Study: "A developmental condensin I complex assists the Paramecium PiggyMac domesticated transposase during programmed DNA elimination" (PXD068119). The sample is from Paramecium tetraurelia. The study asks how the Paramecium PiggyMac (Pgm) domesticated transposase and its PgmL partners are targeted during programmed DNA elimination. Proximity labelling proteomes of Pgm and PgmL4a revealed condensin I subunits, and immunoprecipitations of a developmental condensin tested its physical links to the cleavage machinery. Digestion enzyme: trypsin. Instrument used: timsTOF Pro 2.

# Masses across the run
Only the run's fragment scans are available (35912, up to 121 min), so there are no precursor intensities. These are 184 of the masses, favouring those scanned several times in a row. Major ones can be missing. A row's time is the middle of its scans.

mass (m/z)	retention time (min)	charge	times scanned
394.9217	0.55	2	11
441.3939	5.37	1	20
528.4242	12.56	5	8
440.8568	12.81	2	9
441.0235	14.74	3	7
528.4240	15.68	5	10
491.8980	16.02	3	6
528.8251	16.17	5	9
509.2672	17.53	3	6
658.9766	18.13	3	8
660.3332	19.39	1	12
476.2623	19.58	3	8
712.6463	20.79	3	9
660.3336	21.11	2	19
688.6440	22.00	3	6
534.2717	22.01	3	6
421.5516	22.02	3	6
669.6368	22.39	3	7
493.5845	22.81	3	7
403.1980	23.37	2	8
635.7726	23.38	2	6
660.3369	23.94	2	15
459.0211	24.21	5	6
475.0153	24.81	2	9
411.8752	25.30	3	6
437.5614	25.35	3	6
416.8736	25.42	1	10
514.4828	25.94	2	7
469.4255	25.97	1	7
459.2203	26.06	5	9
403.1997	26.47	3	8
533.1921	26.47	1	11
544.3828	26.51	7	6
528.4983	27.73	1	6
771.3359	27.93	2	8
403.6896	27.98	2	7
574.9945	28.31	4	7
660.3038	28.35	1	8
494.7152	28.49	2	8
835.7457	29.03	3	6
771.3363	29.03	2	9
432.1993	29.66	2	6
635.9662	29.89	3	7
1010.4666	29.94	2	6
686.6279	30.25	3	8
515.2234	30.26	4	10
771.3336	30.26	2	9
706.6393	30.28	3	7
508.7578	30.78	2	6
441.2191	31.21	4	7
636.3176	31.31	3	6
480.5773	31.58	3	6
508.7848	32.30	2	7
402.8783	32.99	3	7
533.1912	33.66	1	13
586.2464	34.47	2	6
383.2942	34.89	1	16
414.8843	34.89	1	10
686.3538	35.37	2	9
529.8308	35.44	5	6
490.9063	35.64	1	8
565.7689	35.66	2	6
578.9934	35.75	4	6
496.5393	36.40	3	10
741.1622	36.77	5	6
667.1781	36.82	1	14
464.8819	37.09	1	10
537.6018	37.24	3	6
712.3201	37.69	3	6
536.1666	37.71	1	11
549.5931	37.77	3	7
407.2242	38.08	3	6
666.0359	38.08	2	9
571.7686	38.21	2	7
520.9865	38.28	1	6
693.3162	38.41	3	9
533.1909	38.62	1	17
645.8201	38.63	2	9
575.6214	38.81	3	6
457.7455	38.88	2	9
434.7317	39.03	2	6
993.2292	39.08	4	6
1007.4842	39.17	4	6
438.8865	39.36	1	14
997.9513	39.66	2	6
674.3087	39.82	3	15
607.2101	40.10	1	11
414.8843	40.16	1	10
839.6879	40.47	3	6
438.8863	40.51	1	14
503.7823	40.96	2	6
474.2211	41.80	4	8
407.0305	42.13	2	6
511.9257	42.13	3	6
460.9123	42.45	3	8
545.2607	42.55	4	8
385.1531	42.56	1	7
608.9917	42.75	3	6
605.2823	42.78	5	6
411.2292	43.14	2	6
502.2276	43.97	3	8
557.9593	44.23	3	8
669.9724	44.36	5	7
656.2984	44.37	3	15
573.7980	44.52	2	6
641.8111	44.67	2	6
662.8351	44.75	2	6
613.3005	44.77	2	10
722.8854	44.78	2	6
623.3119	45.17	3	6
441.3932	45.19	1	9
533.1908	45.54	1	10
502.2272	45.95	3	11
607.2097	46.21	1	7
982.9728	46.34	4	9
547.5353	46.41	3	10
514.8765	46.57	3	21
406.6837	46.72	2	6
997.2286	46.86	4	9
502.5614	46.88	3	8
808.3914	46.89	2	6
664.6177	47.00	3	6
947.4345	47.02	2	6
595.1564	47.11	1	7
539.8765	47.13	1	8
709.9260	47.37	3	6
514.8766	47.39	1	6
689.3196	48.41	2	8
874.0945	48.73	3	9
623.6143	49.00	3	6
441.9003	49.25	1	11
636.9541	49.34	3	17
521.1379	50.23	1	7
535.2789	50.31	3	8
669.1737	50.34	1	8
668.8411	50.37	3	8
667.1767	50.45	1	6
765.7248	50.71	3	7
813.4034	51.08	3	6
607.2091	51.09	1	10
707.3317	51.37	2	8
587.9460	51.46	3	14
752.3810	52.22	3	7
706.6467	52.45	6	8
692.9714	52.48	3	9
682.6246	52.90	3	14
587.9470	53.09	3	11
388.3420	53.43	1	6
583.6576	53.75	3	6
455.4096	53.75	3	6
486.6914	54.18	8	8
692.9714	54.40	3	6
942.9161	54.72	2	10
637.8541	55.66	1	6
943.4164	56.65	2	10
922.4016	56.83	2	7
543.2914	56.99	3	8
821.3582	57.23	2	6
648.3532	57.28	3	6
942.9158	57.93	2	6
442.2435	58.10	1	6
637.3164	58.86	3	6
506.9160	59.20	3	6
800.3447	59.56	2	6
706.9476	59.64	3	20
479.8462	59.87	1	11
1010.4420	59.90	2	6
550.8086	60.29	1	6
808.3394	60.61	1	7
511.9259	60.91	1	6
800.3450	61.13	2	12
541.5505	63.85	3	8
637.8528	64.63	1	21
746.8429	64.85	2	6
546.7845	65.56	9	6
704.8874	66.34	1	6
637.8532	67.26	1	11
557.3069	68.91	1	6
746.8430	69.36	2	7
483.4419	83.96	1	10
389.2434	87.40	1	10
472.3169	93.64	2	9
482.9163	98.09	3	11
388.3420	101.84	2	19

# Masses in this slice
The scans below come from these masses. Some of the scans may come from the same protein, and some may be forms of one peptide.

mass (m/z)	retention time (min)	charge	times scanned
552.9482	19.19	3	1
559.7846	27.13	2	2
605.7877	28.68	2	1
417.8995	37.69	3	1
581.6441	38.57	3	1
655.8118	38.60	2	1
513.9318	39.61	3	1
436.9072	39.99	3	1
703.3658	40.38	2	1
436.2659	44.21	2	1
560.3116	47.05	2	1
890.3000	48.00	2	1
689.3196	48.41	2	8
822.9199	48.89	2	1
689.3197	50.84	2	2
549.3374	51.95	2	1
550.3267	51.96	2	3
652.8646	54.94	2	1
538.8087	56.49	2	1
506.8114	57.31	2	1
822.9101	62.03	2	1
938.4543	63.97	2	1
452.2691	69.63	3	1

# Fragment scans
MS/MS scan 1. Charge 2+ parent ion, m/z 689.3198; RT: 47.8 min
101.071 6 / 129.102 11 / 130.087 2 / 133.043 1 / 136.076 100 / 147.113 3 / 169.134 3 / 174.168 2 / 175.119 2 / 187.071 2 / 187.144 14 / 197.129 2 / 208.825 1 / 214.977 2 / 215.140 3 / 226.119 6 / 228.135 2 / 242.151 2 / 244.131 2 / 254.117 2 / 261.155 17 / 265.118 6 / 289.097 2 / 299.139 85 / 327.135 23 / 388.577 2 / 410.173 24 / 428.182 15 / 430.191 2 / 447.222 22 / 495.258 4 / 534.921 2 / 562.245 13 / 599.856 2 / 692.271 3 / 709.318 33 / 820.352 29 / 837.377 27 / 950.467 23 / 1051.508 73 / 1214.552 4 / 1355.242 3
Candidate sequences:
1. YYTIQFDGENK (0.80)
2. YYTIQFDNDAK (0.20)
Assigned peaks, taking the likeliest candidate: {"147.11": "y(1) +K", "261.16": "y(2) +N", "447.22": "y(4) +GE", "562.25": "y(5) +D", "709.32": "y(6) +F", "837.38": "y(7) +Q", "950.47": "y(8) +I", "1051.51": "y(9) +T", "327.14": "b(2) +YY", "428.18": "b(3) +T", "129.10": "y(1)-H2O", "130.09": "y(1)-NH3", "244.13": "y(2)-NH3", "430.19": "y(4)-NH3", "820.35": "y(7)-NH3", "410.17": "b(3)-H2O", "299.14": "a(2)", "187.07": "internal-GE", "187.14": "internal-TI-CO", "197.13": "internal-TI-H2O", "215.14": "internal-TI", "242.15": "internal-IQ", "265.12": "internal-YT", "101.07": "immonium Q", "136.08": "immonium Y"}

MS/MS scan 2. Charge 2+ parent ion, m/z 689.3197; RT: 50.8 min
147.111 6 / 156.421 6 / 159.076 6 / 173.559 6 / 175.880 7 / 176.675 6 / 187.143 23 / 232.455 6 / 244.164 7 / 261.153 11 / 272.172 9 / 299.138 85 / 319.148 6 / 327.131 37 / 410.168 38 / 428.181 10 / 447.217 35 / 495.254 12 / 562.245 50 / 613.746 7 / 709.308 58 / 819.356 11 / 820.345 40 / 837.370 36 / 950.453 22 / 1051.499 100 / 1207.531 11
Candidate sequences:
1. YYTIQFDNDAK (0.60)
2. YYTIQFDGENK (0.25)
Assigned peaks, taking the likeliest candidate: {"147.11": "y(1) +K", "447.22": "y(4) +NDA", "562.25": "y(5) +D", "709.31": "y(6) +F", "837.37": "y(7) +Q", "950.45": "y(8) +I", "1051.50": "y(9) +T", "327.13": "b(2) +YY", "428.18": "b(3) +T", "819.36": "y(7)-H2O", "820.35": "y(7)-NH3", "410.17": "b(3)-H2O", "299.14": "a(2)"}

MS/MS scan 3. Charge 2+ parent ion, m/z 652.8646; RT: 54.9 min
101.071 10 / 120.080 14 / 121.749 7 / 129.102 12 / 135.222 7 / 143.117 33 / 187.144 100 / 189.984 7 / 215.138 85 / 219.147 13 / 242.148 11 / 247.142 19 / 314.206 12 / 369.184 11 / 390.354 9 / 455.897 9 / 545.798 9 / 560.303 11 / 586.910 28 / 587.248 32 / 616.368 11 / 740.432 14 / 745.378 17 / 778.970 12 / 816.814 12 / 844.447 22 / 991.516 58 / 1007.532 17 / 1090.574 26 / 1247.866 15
Candidate sequences:
1. TIVFVD[+57.0215]ANQLK (0.35)
2. another sequence or form (0.65)
Assigned peaks: {"745.38": "y(6)", "844.45": "y(7) +V", "991.52": "y(8) +F", "1090.57": "y(9) +V", "545.80": "y(9)++", "215.14": "b(2) +TI", "314.21": "b(3) +V", "129.10": "y(1)-H2O", "187.14": "a(2)", "219.15": "internal-VF-CO", "242.15": "internal-QL", "247.14": "internal-VF", "101.07": "immonium Q", "120.08": "immonium F"}

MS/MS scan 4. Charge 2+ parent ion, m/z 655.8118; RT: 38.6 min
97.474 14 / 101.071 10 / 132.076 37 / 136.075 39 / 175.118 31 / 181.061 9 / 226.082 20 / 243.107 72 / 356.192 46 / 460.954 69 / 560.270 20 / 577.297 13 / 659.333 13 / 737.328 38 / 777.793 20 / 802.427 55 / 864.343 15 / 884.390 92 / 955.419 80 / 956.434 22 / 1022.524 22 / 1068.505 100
Candidate sequences:
1. NQLAFC[+57.0215]STVDR (0.99)
Assigned peaks: {"175.12": "y(1) +R", "577.30": "y(5)", "737.33": "y(6) +C[+57.0215]", "884.39": "y(7) +F", "955.42": "y(8) +A", "1068.51": "y(9) +L", "243.11": "b(2) +NQ", "356.19": "b(3) +L", "560.27": "y(5)-NH3", "226.08": "b(2)-NH3", "101.07": "immonium Q"}

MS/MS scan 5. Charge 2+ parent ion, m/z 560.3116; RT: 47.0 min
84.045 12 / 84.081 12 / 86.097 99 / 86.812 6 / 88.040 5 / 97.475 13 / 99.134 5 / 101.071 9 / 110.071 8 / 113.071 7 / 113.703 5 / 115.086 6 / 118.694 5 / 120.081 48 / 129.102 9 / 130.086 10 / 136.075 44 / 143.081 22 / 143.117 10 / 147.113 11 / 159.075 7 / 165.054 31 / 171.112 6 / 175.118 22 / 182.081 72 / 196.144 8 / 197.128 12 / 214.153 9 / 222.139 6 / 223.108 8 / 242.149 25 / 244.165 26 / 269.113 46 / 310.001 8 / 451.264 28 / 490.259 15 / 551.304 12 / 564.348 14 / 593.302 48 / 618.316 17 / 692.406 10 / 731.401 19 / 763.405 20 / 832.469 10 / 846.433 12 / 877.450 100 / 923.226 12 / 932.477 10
Candidate sequences:
1. QLFIQTVDR (0.80)
2. another sequence or form (0.20)
Assigned peaks: {"175.12": "y(1) +R", "490.26": "y(4) +TVD", "618.32": "y(5) +Q", "242.15": "b(2) +QL", "731.40": "b(6)", "101.07": "a(1)", "214.15": "a(2)", "551.30": "prec-H2O++", "84.05": "immonium Q-NH3", "86.10": "immonium L/I", "88.04": "immonium D", "120.08": "immonium F"}

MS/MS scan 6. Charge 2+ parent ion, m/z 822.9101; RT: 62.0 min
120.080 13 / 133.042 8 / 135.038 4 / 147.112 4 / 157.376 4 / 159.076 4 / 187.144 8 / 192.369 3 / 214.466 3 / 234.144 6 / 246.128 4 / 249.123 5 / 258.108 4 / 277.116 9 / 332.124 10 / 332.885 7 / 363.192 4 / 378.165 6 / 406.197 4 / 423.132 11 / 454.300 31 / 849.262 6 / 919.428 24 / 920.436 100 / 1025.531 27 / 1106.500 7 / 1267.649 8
Candidate sequences:
1. FETLESSGVSNFISK (0.90)
Assigned peaks: {"147.11": "y(1) +K", "234.14": "y(2) +S", "1025.53": "y(10)", "1267.65": "y(12) +LE", "277.12": "b(2) +FE", "378.17": "b(3) +T", "249.12": "a(2)", "120.08": "immonium F"}

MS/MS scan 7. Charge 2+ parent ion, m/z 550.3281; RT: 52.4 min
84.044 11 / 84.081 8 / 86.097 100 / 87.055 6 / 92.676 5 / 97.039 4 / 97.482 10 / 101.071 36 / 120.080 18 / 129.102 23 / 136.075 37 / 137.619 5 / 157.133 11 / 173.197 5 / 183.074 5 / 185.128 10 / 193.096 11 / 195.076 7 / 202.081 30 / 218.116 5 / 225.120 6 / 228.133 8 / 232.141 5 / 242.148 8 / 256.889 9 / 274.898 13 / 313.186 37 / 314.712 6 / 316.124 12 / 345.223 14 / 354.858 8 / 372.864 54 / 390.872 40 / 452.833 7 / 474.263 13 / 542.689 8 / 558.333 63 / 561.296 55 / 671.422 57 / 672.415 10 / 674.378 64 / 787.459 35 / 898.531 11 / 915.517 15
Candidate sequences:
1. ALQILREEK (0.95)
Assigned peaks: {"561.30": "y(4)", "674.38": "y(5) +L", "787.46": "y(6) +I", "915.52": "y(7) +Q", "185.13": "b(2) +AL", "313.19": "b(3) +Q", "129.10": "y(1)-H2O", "157.13": "a(2)", "84.04": "immonium E-H2O", "84.08": "immonium K-NH3", "86.10": "immonium L/I", "101.07": "immonium Q"}

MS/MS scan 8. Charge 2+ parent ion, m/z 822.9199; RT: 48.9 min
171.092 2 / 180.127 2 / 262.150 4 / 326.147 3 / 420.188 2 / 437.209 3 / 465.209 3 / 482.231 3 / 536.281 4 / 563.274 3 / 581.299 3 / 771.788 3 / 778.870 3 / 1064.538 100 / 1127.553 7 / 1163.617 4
Candidate sequences:
1. VGPNNVPYIVTNDSR (0.60)
2. another sequence or form (0.40)
Assigned peaks: {"262.15": "y(2) +SR", "1064.54": "y(9)", "1163.62": "y(10) +V", "482.23": "b(5)", "581.30": "b(6) +V", "465.21": "b(5)-NH3", "326.15": "internal-PNN"}

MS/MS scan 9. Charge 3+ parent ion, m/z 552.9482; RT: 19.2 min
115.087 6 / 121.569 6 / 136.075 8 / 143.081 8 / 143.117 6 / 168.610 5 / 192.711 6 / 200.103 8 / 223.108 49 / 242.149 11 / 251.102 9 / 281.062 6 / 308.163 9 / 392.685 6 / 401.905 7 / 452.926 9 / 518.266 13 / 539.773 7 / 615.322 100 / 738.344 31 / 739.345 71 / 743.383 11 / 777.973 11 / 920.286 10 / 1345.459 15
Candidate sequences:
1. AAVAEAQATTQPSAGQR (0.90)
Assigned peaks: {"518.27": "y(5)", "615.32": "y(6) +P", "308.16": "y(6)++", "743.38": "y(7) +Q", "143.08": "b(2) +AA", "242.15": "b(3) +V", "115.09": "a(2)"}

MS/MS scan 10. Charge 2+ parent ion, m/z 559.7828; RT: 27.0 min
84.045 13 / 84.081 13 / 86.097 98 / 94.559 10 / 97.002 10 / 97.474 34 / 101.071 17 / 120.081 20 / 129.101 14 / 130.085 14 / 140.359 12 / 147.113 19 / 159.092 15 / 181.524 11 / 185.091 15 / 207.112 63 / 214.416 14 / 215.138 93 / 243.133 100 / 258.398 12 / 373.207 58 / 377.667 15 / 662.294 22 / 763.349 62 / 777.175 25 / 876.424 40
Candidate sequences:
1. LEITDSSPEK (0.99)
Assigned peaks: {"147.11": "y(1) +K", "373.21": "y(3) +PE", "662.29": "y(6) +DSS", "763.35": "y(7) +T", "876.42": "y(8) +I", "243.13": "b(2) +LE", "129.10": "y(1)-H2O", "130.09": "y(1)-NH3", "215.14": "a(2)", "185.09": "internal-SP", "84.05": "immonium E-H2O", "84.08": "immonium K-NH3", "86.10": "immonium L/I"}

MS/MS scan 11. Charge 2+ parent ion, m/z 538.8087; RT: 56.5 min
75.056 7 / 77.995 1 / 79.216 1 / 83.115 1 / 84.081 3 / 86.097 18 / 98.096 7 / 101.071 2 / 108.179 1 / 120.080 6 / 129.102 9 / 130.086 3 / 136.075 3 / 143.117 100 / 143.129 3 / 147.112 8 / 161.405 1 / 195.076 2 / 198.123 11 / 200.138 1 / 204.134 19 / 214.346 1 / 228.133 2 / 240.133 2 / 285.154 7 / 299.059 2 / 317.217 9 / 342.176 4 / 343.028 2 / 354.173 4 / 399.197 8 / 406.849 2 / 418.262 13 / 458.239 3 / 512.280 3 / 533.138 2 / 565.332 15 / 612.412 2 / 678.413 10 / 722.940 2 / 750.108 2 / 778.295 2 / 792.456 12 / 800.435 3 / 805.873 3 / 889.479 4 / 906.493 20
Candidate sequences:
1. [+57.0215]-INNIFTIGK (0.85)
2. another sequence or form (0.15)
Assigned peaks: {"147.11": "y(1) +K", "204.13": "y(2) +G", "317.22": "y(3) +I", "418.26": "y(4) +T", "565.33": "y(5) +F", "678.41": "y(6) +I", "792.46": "y(7) +N", "906.49": "y(8) +N", "285.15": "b(2) +[+57.0215]-IN", "399.20": "b(3) +N", "512.28": "b(4) +I", "129.10": "y(1)-H2O", "130.09": "y(1)-NH3", "889.48": "y(8)-NH3", "143.12": "a(1)", "200.14": "internal-NI-CO", "228.13": "internal-NI", "342.18": "internal-NNI", "84.08": "immonium K-NH3", "86.10": "immonium L/I", "120.08": "immonium F"}

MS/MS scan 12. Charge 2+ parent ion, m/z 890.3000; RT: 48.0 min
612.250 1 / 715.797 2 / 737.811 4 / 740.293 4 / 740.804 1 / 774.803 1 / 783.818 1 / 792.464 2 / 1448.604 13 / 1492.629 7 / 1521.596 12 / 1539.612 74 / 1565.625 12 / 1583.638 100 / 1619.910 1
Candidate sequences: no reliable match

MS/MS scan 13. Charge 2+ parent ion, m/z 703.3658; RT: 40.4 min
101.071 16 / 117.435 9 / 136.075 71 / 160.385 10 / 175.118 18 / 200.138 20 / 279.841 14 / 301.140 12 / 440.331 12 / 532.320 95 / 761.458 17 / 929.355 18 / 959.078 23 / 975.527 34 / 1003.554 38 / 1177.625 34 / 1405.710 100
Candidate sequences:
1. [-17.0265]-QAGYGGQTKPIFR (0.90)
Assigned peaks: {"175.12": "y(1) +R", "532.32": "y(4) +PIF", "761.46": "y(6) +TK", "1003.55": "y(9) +GGQ", "101.07": "immonium Q", "136.08": "immonium Y"}

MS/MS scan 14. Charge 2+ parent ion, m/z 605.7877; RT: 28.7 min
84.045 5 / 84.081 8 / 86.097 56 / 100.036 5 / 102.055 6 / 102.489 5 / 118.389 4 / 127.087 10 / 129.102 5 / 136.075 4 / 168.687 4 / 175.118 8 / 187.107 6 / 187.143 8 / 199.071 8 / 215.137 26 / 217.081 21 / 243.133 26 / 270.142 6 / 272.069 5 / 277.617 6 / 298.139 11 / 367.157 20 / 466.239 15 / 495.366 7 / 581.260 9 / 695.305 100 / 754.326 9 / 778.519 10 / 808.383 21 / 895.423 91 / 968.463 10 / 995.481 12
Candidate sequences:
1. ESVSINDQYR (0.99)
Assigned peaks: {"175.12": "y(1) +R", "466.24": "y(3) +QY", "581.26": "y(4) +D", "695.31": "y(5) +N", "808.38": "y(6) +I", "895.42": "y(7) +S", "217.08": "b(2) +ES", "199.07": "b(2)-H2O", "298.14": "b(3)-H2O", "102.06": "a(1)", "187.11": "internal-SV", "84.05": "immonium E-H2O", "86.10": "immonium L/I", "136.08": "immonium Y"}

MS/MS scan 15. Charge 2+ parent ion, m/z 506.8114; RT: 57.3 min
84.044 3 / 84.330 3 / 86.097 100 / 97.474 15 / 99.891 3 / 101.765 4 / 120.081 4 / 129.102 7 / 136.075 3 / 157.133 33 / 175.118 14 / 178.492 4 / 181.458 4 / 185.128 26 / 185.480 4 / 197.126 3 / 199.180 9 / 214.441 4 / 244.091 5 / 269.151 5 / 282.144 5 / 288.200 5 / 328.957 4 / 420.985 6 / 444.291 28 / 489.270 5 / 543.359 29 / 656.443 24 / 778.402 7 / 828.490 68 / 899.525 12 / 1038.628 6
Candidate sequences:
1. LAGDLVGVLR (0.99)
Assigned peaks: {"175.12": "y(1) +R", "288.20": "y(2) +L", "444.29": "y(4) +GV", "543.36": "y(5) +V", "656.44": "y(6) +L", "828.49": "y(8) +GD", "899.53": "y(9) +A", "185.13": "b(2) +LA", "157.13": "a(2)", "244.09": "internal-AGD", "86.10": "immonium L/I"}

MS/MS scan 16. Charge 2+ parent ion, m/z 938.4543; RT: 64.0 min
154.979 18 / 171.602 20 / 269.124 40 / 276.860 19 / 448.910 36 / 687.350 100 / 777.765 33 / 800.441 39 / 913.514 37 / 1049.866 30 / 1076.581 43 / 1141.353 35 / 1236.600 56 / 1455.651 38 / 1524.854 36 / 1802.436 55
Candidate sequences:
1. EEPGNIC[+57.0215]YIIGGNNIGR (0.45)
2. EEPGNLC[+57.0215]YIIGGNNIGR (0.45)
Assigned peaks, taking the likeliest candidate: {"687.35": "y(7)", "800.44": "y(8) +I", "913.51": "y(9) +I", "1076.58": "y(10) +Y", "1236.60": "y(11) +C[+57.0215]", "269.12": "internal-PGN"}

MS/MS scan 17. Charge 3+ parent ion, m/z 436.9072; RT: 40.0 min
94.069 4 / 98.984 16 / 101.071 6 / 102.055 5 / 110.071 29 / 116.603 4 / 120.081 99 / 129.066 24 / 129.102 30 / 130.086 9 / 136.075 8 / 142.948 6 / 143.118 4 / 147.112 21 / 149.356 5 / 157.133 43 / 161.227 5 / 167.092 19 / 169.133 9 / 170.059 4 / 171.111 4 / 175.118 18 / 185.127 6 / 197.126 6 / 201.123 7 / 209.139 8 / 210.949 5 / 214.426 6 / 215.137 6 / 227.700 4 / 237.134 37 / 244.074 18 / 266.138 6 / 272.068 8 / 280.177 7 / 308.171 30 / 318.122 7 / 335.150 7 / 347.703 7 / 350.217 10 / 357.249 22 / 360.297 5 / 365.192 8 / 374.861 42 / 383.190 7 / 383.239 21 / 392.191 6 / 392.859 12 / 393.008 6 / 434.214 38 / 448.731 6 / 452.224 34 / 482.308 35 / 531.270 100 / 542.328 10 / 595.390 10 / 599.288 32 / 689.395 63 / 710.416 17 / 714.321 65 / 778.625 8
Candidate sequences:
1. H[+57.0215]LGSFDIVHVK (0.35)
2. [+57.0215]-HLGSFDIVHVK (0.35)
3. another sequence or form (0.30)
Assigned peaks, taking the likeliest candidate: {"147.11": "y(1) +K", "383.24": "y(3) +HV", "482.31": "y(4) +V", "595.39": "y(5) +I", "710.42": "y(6) +D", "308.17": "b(2) +H[+57.0215]L", "365.19": "b(3) +G", "452.22": "b(4) +S", "599.29": "b(5) +F", "714.32": "b(6) +D", "129.10": "y(1)-H2O", "130.09": "y(1)-NH3", "434.21": "b(4)-H2O", "167.09": "a(1)", "280.18": "a(2)", "143.12": "internal-LG-CO", "171.11": "internal-LG", "209.14": "internal-VH-CO", "237.13": "internal-VH", "350.22": "internal-IVH", "110.07": "immonium H", "120.08": "immonium F"}

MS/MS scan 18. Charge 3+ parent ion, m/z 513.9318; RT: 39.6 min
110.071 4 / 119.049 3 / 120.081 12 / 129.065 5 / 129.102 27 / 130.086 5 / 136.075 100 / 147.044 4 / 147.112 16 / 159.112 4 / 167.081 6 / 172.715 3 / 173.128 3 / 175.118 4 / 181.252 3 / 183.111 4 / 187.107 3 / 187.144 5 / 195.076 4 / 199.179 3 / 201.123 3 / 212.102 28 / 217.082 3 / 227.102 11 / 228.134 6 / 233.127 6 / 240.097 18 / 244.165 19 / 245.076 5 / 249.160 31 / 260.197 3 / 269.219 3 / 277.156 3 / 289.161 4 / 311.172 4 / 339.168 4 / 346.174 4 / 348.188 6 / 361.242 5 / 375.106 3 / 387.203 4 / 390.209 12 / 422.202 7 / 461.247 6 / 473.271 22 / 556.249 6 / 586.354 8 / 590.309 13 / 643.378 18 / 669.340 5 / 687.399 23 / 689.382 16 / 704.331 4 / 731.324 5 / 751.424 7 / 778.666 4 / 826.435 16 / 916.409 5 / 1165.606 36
Candidate sequences:
1. YPNPEIHVNDTLK (0.98)
Assigned peaks: {"147.11": "y(1) +K", "260.20": "y(2) +L", "361.24": "y(3) +T", "590.31": "y(5) +ND", "689.38": "y(6) +V", "826.44": "y(7) +H", "1165.61": "y(10) +PEI", "129.10": "y(1)-H2O", "130.09": "y(1)-NH3", "233.13": "a(2)", "110.07": "immonium H", "136.08": "immonium Y"}

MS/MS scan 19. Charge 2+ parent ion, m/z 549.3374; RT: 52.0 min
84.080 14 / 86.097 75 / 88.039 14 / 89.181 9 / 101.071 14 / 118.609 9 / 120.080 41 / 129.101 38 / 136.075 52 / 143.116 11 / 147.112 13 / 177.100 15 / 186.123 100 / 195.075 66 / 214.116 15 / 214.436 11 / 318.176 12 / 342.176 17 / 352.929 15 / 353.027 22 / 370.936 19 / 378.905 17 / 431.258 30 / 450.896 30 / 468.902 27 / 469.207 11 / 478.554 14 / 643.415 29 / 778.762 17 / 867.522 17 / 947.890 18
Candidate sequences:
1. NVQLLVIGNK (0.99)
Assigned peaks: {"147.11": "y(1) +K", "318.18": "y(3) +GN", "431.26": "y(4) +I", "643.42": "y(6) +LV", "214.12": "b(2) +NV", "342.18": "b(3) +Q", "129.10": "y(1)-H2O", "867.52": "y(8)-NH3", "186.12": "a(2)", "84.08": "immonium K-NH3", "86.10": "immonium L/I", "101.07": "immonium Q"}

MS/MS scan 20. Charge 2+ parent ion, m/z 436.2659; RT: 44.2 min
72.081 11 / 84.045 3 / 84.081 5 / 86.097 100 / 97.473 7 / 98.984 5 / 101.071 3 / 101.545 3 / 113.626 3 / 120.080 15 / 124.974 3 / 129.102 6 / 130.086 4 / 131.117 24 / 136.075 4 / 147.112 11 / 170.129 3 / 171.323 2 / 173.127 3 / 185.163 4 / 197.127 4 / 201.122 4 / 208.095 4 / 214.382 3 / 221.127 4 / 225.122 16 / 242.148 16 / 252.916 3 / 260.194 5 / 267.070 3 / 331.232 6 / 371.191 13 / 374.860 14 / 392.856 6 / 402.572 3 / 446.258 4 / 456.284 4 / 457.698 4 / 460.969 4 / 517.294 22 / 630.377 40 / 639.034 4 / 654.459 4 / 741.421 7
Candidate sequences:
1. LQIADALK (0.99)
Assigned peaks: {"147.11": "y(1) +K", "260.19": "y(2) +L", "331.23": "y(3) +A", "446.26": "y(4) +D", "517.29": "y(5) +A", "630.38": "y(6) +I", "242.15": "b(2) +LQ", "129.10": "y(1)-H2O", "130.09": "y(1)-NH3", "225.12": "b(2)-NH3", "371.19": "internal-IADA", "84.05": "immonium Q-NH3", "84.08": "immonium K-NH3", "86.10": "immonium L/I", "101.07": "immonium Q"}

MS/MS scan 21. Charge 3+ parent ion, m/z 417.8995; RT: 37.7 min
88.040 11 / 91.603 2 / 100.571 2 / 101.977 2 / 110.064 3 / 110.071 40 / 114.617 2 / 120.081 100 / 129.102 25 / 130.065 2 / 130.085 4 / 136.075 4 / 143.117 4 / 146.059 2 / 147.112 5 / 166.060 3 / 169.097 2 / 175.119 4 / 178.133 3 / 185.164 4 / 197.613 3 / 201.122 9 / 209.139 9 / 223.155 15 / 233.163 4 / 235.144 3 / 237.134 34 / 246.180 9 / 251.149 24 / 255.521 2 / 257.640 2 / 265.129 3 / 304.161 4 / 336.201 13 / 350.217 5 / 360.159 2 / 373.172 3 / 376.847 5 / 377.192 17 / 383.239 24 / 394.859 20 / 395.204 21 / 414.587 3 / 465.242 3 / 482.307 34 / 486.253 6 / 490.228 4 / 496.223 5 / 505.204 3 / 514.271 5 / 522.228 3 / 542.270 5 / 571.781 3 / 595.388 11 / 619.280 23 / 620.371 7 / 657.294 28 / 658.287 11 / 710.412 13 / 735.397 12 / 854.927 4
Candidate sequences:
1. HLGSFDIVHVK (0.99)
Assigned peaks: {"147.11": "y(1) +K", "246.18": "y(2) +V", "383.24": "y(3) +H", "482.31": "y(4) +V", "595.39": "y(5) +I", "710.41": "y(6) +D", "251.15": "b(2) +HL", "395.20": "b(4) +GS", "542.27": "b(5) +F", "657.29": "b(6) +D", "129.10": "y(1)-H2O", "130.09": "y(1)-NH3", "377.19": "b(4)-H2O", "223.16": "a(2)", "514.27": "a(5)", "209.14": "internal-VH-CO", "237.13": "internal-VH", "336.20": "internal-VHV", "350.22": "internal-IVH", "465.24": "internal-DIVH", "88.04": "immonium D", "110.07": "immonium H", "120.08": "immonium F"}

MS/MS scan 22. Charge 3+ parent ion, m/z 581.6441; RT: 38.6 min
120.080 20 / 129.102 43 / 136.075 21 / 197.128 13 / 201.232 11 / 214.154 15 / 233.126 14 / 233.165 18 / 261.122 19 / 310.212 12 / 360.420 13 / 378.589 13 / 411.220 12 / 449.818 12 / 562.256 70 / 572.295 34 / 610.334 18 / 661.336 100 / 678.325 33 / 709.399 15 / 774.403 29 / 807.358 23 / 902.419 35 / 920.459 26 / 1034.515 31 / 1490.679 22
Candidate sequences:
1. KVGPNNVPYIVTNDGR (0.90)
Assigned peaks: {"562.26": "y(5)", "661.34": "y(6) +V", "774.40": "y(7) +I", "1034.52": "y(9) +PY", "610.33": "b(6)", "709.40": "b(7) +V", "920.46": "y(8)-NH3", "197.13": "internal-VP", "233.13": "internal-PY-CO", "261.12": "internal-PY", "136.08": "immonium Y"}

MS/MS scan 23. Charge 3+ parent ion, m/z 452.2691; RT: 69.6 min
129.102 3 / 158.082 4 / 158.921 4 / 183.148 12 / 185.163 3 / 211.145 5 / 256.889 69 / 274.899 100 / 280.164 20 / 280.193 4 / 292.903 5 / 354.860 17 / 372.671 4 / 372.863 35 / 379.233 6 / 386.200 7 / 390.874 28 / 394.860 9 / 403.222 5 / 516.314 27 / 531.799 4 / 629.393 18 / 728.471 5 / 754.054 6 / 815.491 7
Candidate sequences:
1. ESIPLSVILQQK (0.90)
Assigned peaks: {"403.22": "y(3) +QQK", "516.31": "y(4) +L", "629.39": "y(5) +I", "728.47": "y(6) +V", "815.49": "y(7) +S", "129.10": "y(1)-H2O", "386.20": "y(3)-NH3"}

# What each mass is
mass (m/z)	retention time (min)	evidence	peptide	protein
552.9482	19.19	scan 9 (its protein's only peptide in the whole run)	AAVAEAQATTQPSAGQR	Uncharacterized protein (A0E6I7) (rests on one peptide)
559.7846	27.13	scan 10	LEITDSSPEK	PAZ and PIWI domain protein (A0E0B0)
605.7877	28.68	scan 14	ESVSINDQYR	Uncharacterized protein (A0D6N7)
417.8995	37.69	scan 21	HLGSFDIVHVK	Uncharacterized protein (A0DHZ2)
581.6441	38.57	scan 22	KVGPNNVPYIVTNDGR	a variant or close relative of Uncharacterized protein (A0DHZ2)
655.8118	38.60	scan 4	NQLAFC[+57.0215]STVDR	PAZ and PIWI domain protein (A0E0B0)
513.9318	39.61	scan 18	YPNPEIHVNDTLK	Uncharacterized protein (A0DHZ2)
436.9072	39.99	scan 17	H[+57.0215]LGSFDIVHVK (only a guess)	Uncharacterized protein (A0DHZ2), if the peptide is right
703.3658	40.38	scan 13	[-17.0265]-QAGYGGQTKPIFR	Chromosome undetermined scaffold_126, whole genome shotgun sequence (A0BT15)
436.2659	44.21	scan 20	LQIADALK	cAMP-dependent protein kinase regulatory subunit (Q94725)
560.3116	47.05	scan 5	QLFIQTVDR (uncertain)	Uncharacterized protein (A0DIV8), if the peptide is right
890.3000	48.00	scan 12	not assigned	-
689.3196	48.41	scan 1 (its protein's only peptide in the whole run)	YYTIQFDGENK (uncertain)	Profilin (A0C7J8), if the peptide is right (rests on one peptide)
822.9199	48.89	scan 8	VGPNNVPYIVTNDSR (uncertain)	Uncharacterized protein (A0DHZ2), if the peptide is right
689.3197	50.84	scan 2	YYTIQFDNDAK (uncertain)	a variant or close relative of Profilin (A0EH19), if the peptide is right
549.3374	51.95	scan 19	NVQLLVIGNK	a variant or close relative of Chromosome undetermined scaffold_38, whole genome shotgun sequence (Q3SDK3)
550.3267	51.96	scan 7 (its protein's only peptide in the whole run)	ALQILREEK	Uncharacterized protein (A0CRZ2) (rests on one peptide)
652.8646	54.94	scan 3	TIVFVD[+57.0215]ANQLK (only a guess)	Chromosome undetermined scaffold_126, whole genome shotgun sequence (A0BT15), if the peptide is right
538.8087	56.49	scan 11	[+57.0215]-INNIFTIGK	Uncharacterized protein (A0DHZ2)
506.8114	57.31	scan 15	LAGDLVGVLR	RNA helicase (A0BGY3)
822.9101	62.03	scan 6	FETLESSGVSNFISK	Uncharacterized protein (A0D6N7)
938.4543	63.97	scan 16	EEPGNIC[+57.0215]YIIGGNNIGR (I or L uncertain)	Uncharacterized protein (A0DHZ2)
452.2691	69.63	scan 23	ESIPLSVILQQK	Uncharacterized protein (A0DHZ2)

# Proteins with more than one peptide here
- Scans 4 and 10: 2 peptides of PAZ and PIWI domain protein (GSPATT00021895001, A0E0B0). These scans cover residues 27-36 and 546-556 of its 769 residues.
- Scans 6 and 14: 2 peptides of Uncharacterized protein (GSPATT00001745001, A0D6N7). These scans cover residues 104-118 and 194-203 of its 516 residues.
- Scans 11, 16, 18, 21, 22 and 23: 6 peptides of Uncharacterized protein (GSPATT00017030001, A0DHZ2) or of its close relatives. Scans 8 and 17 may belong here too.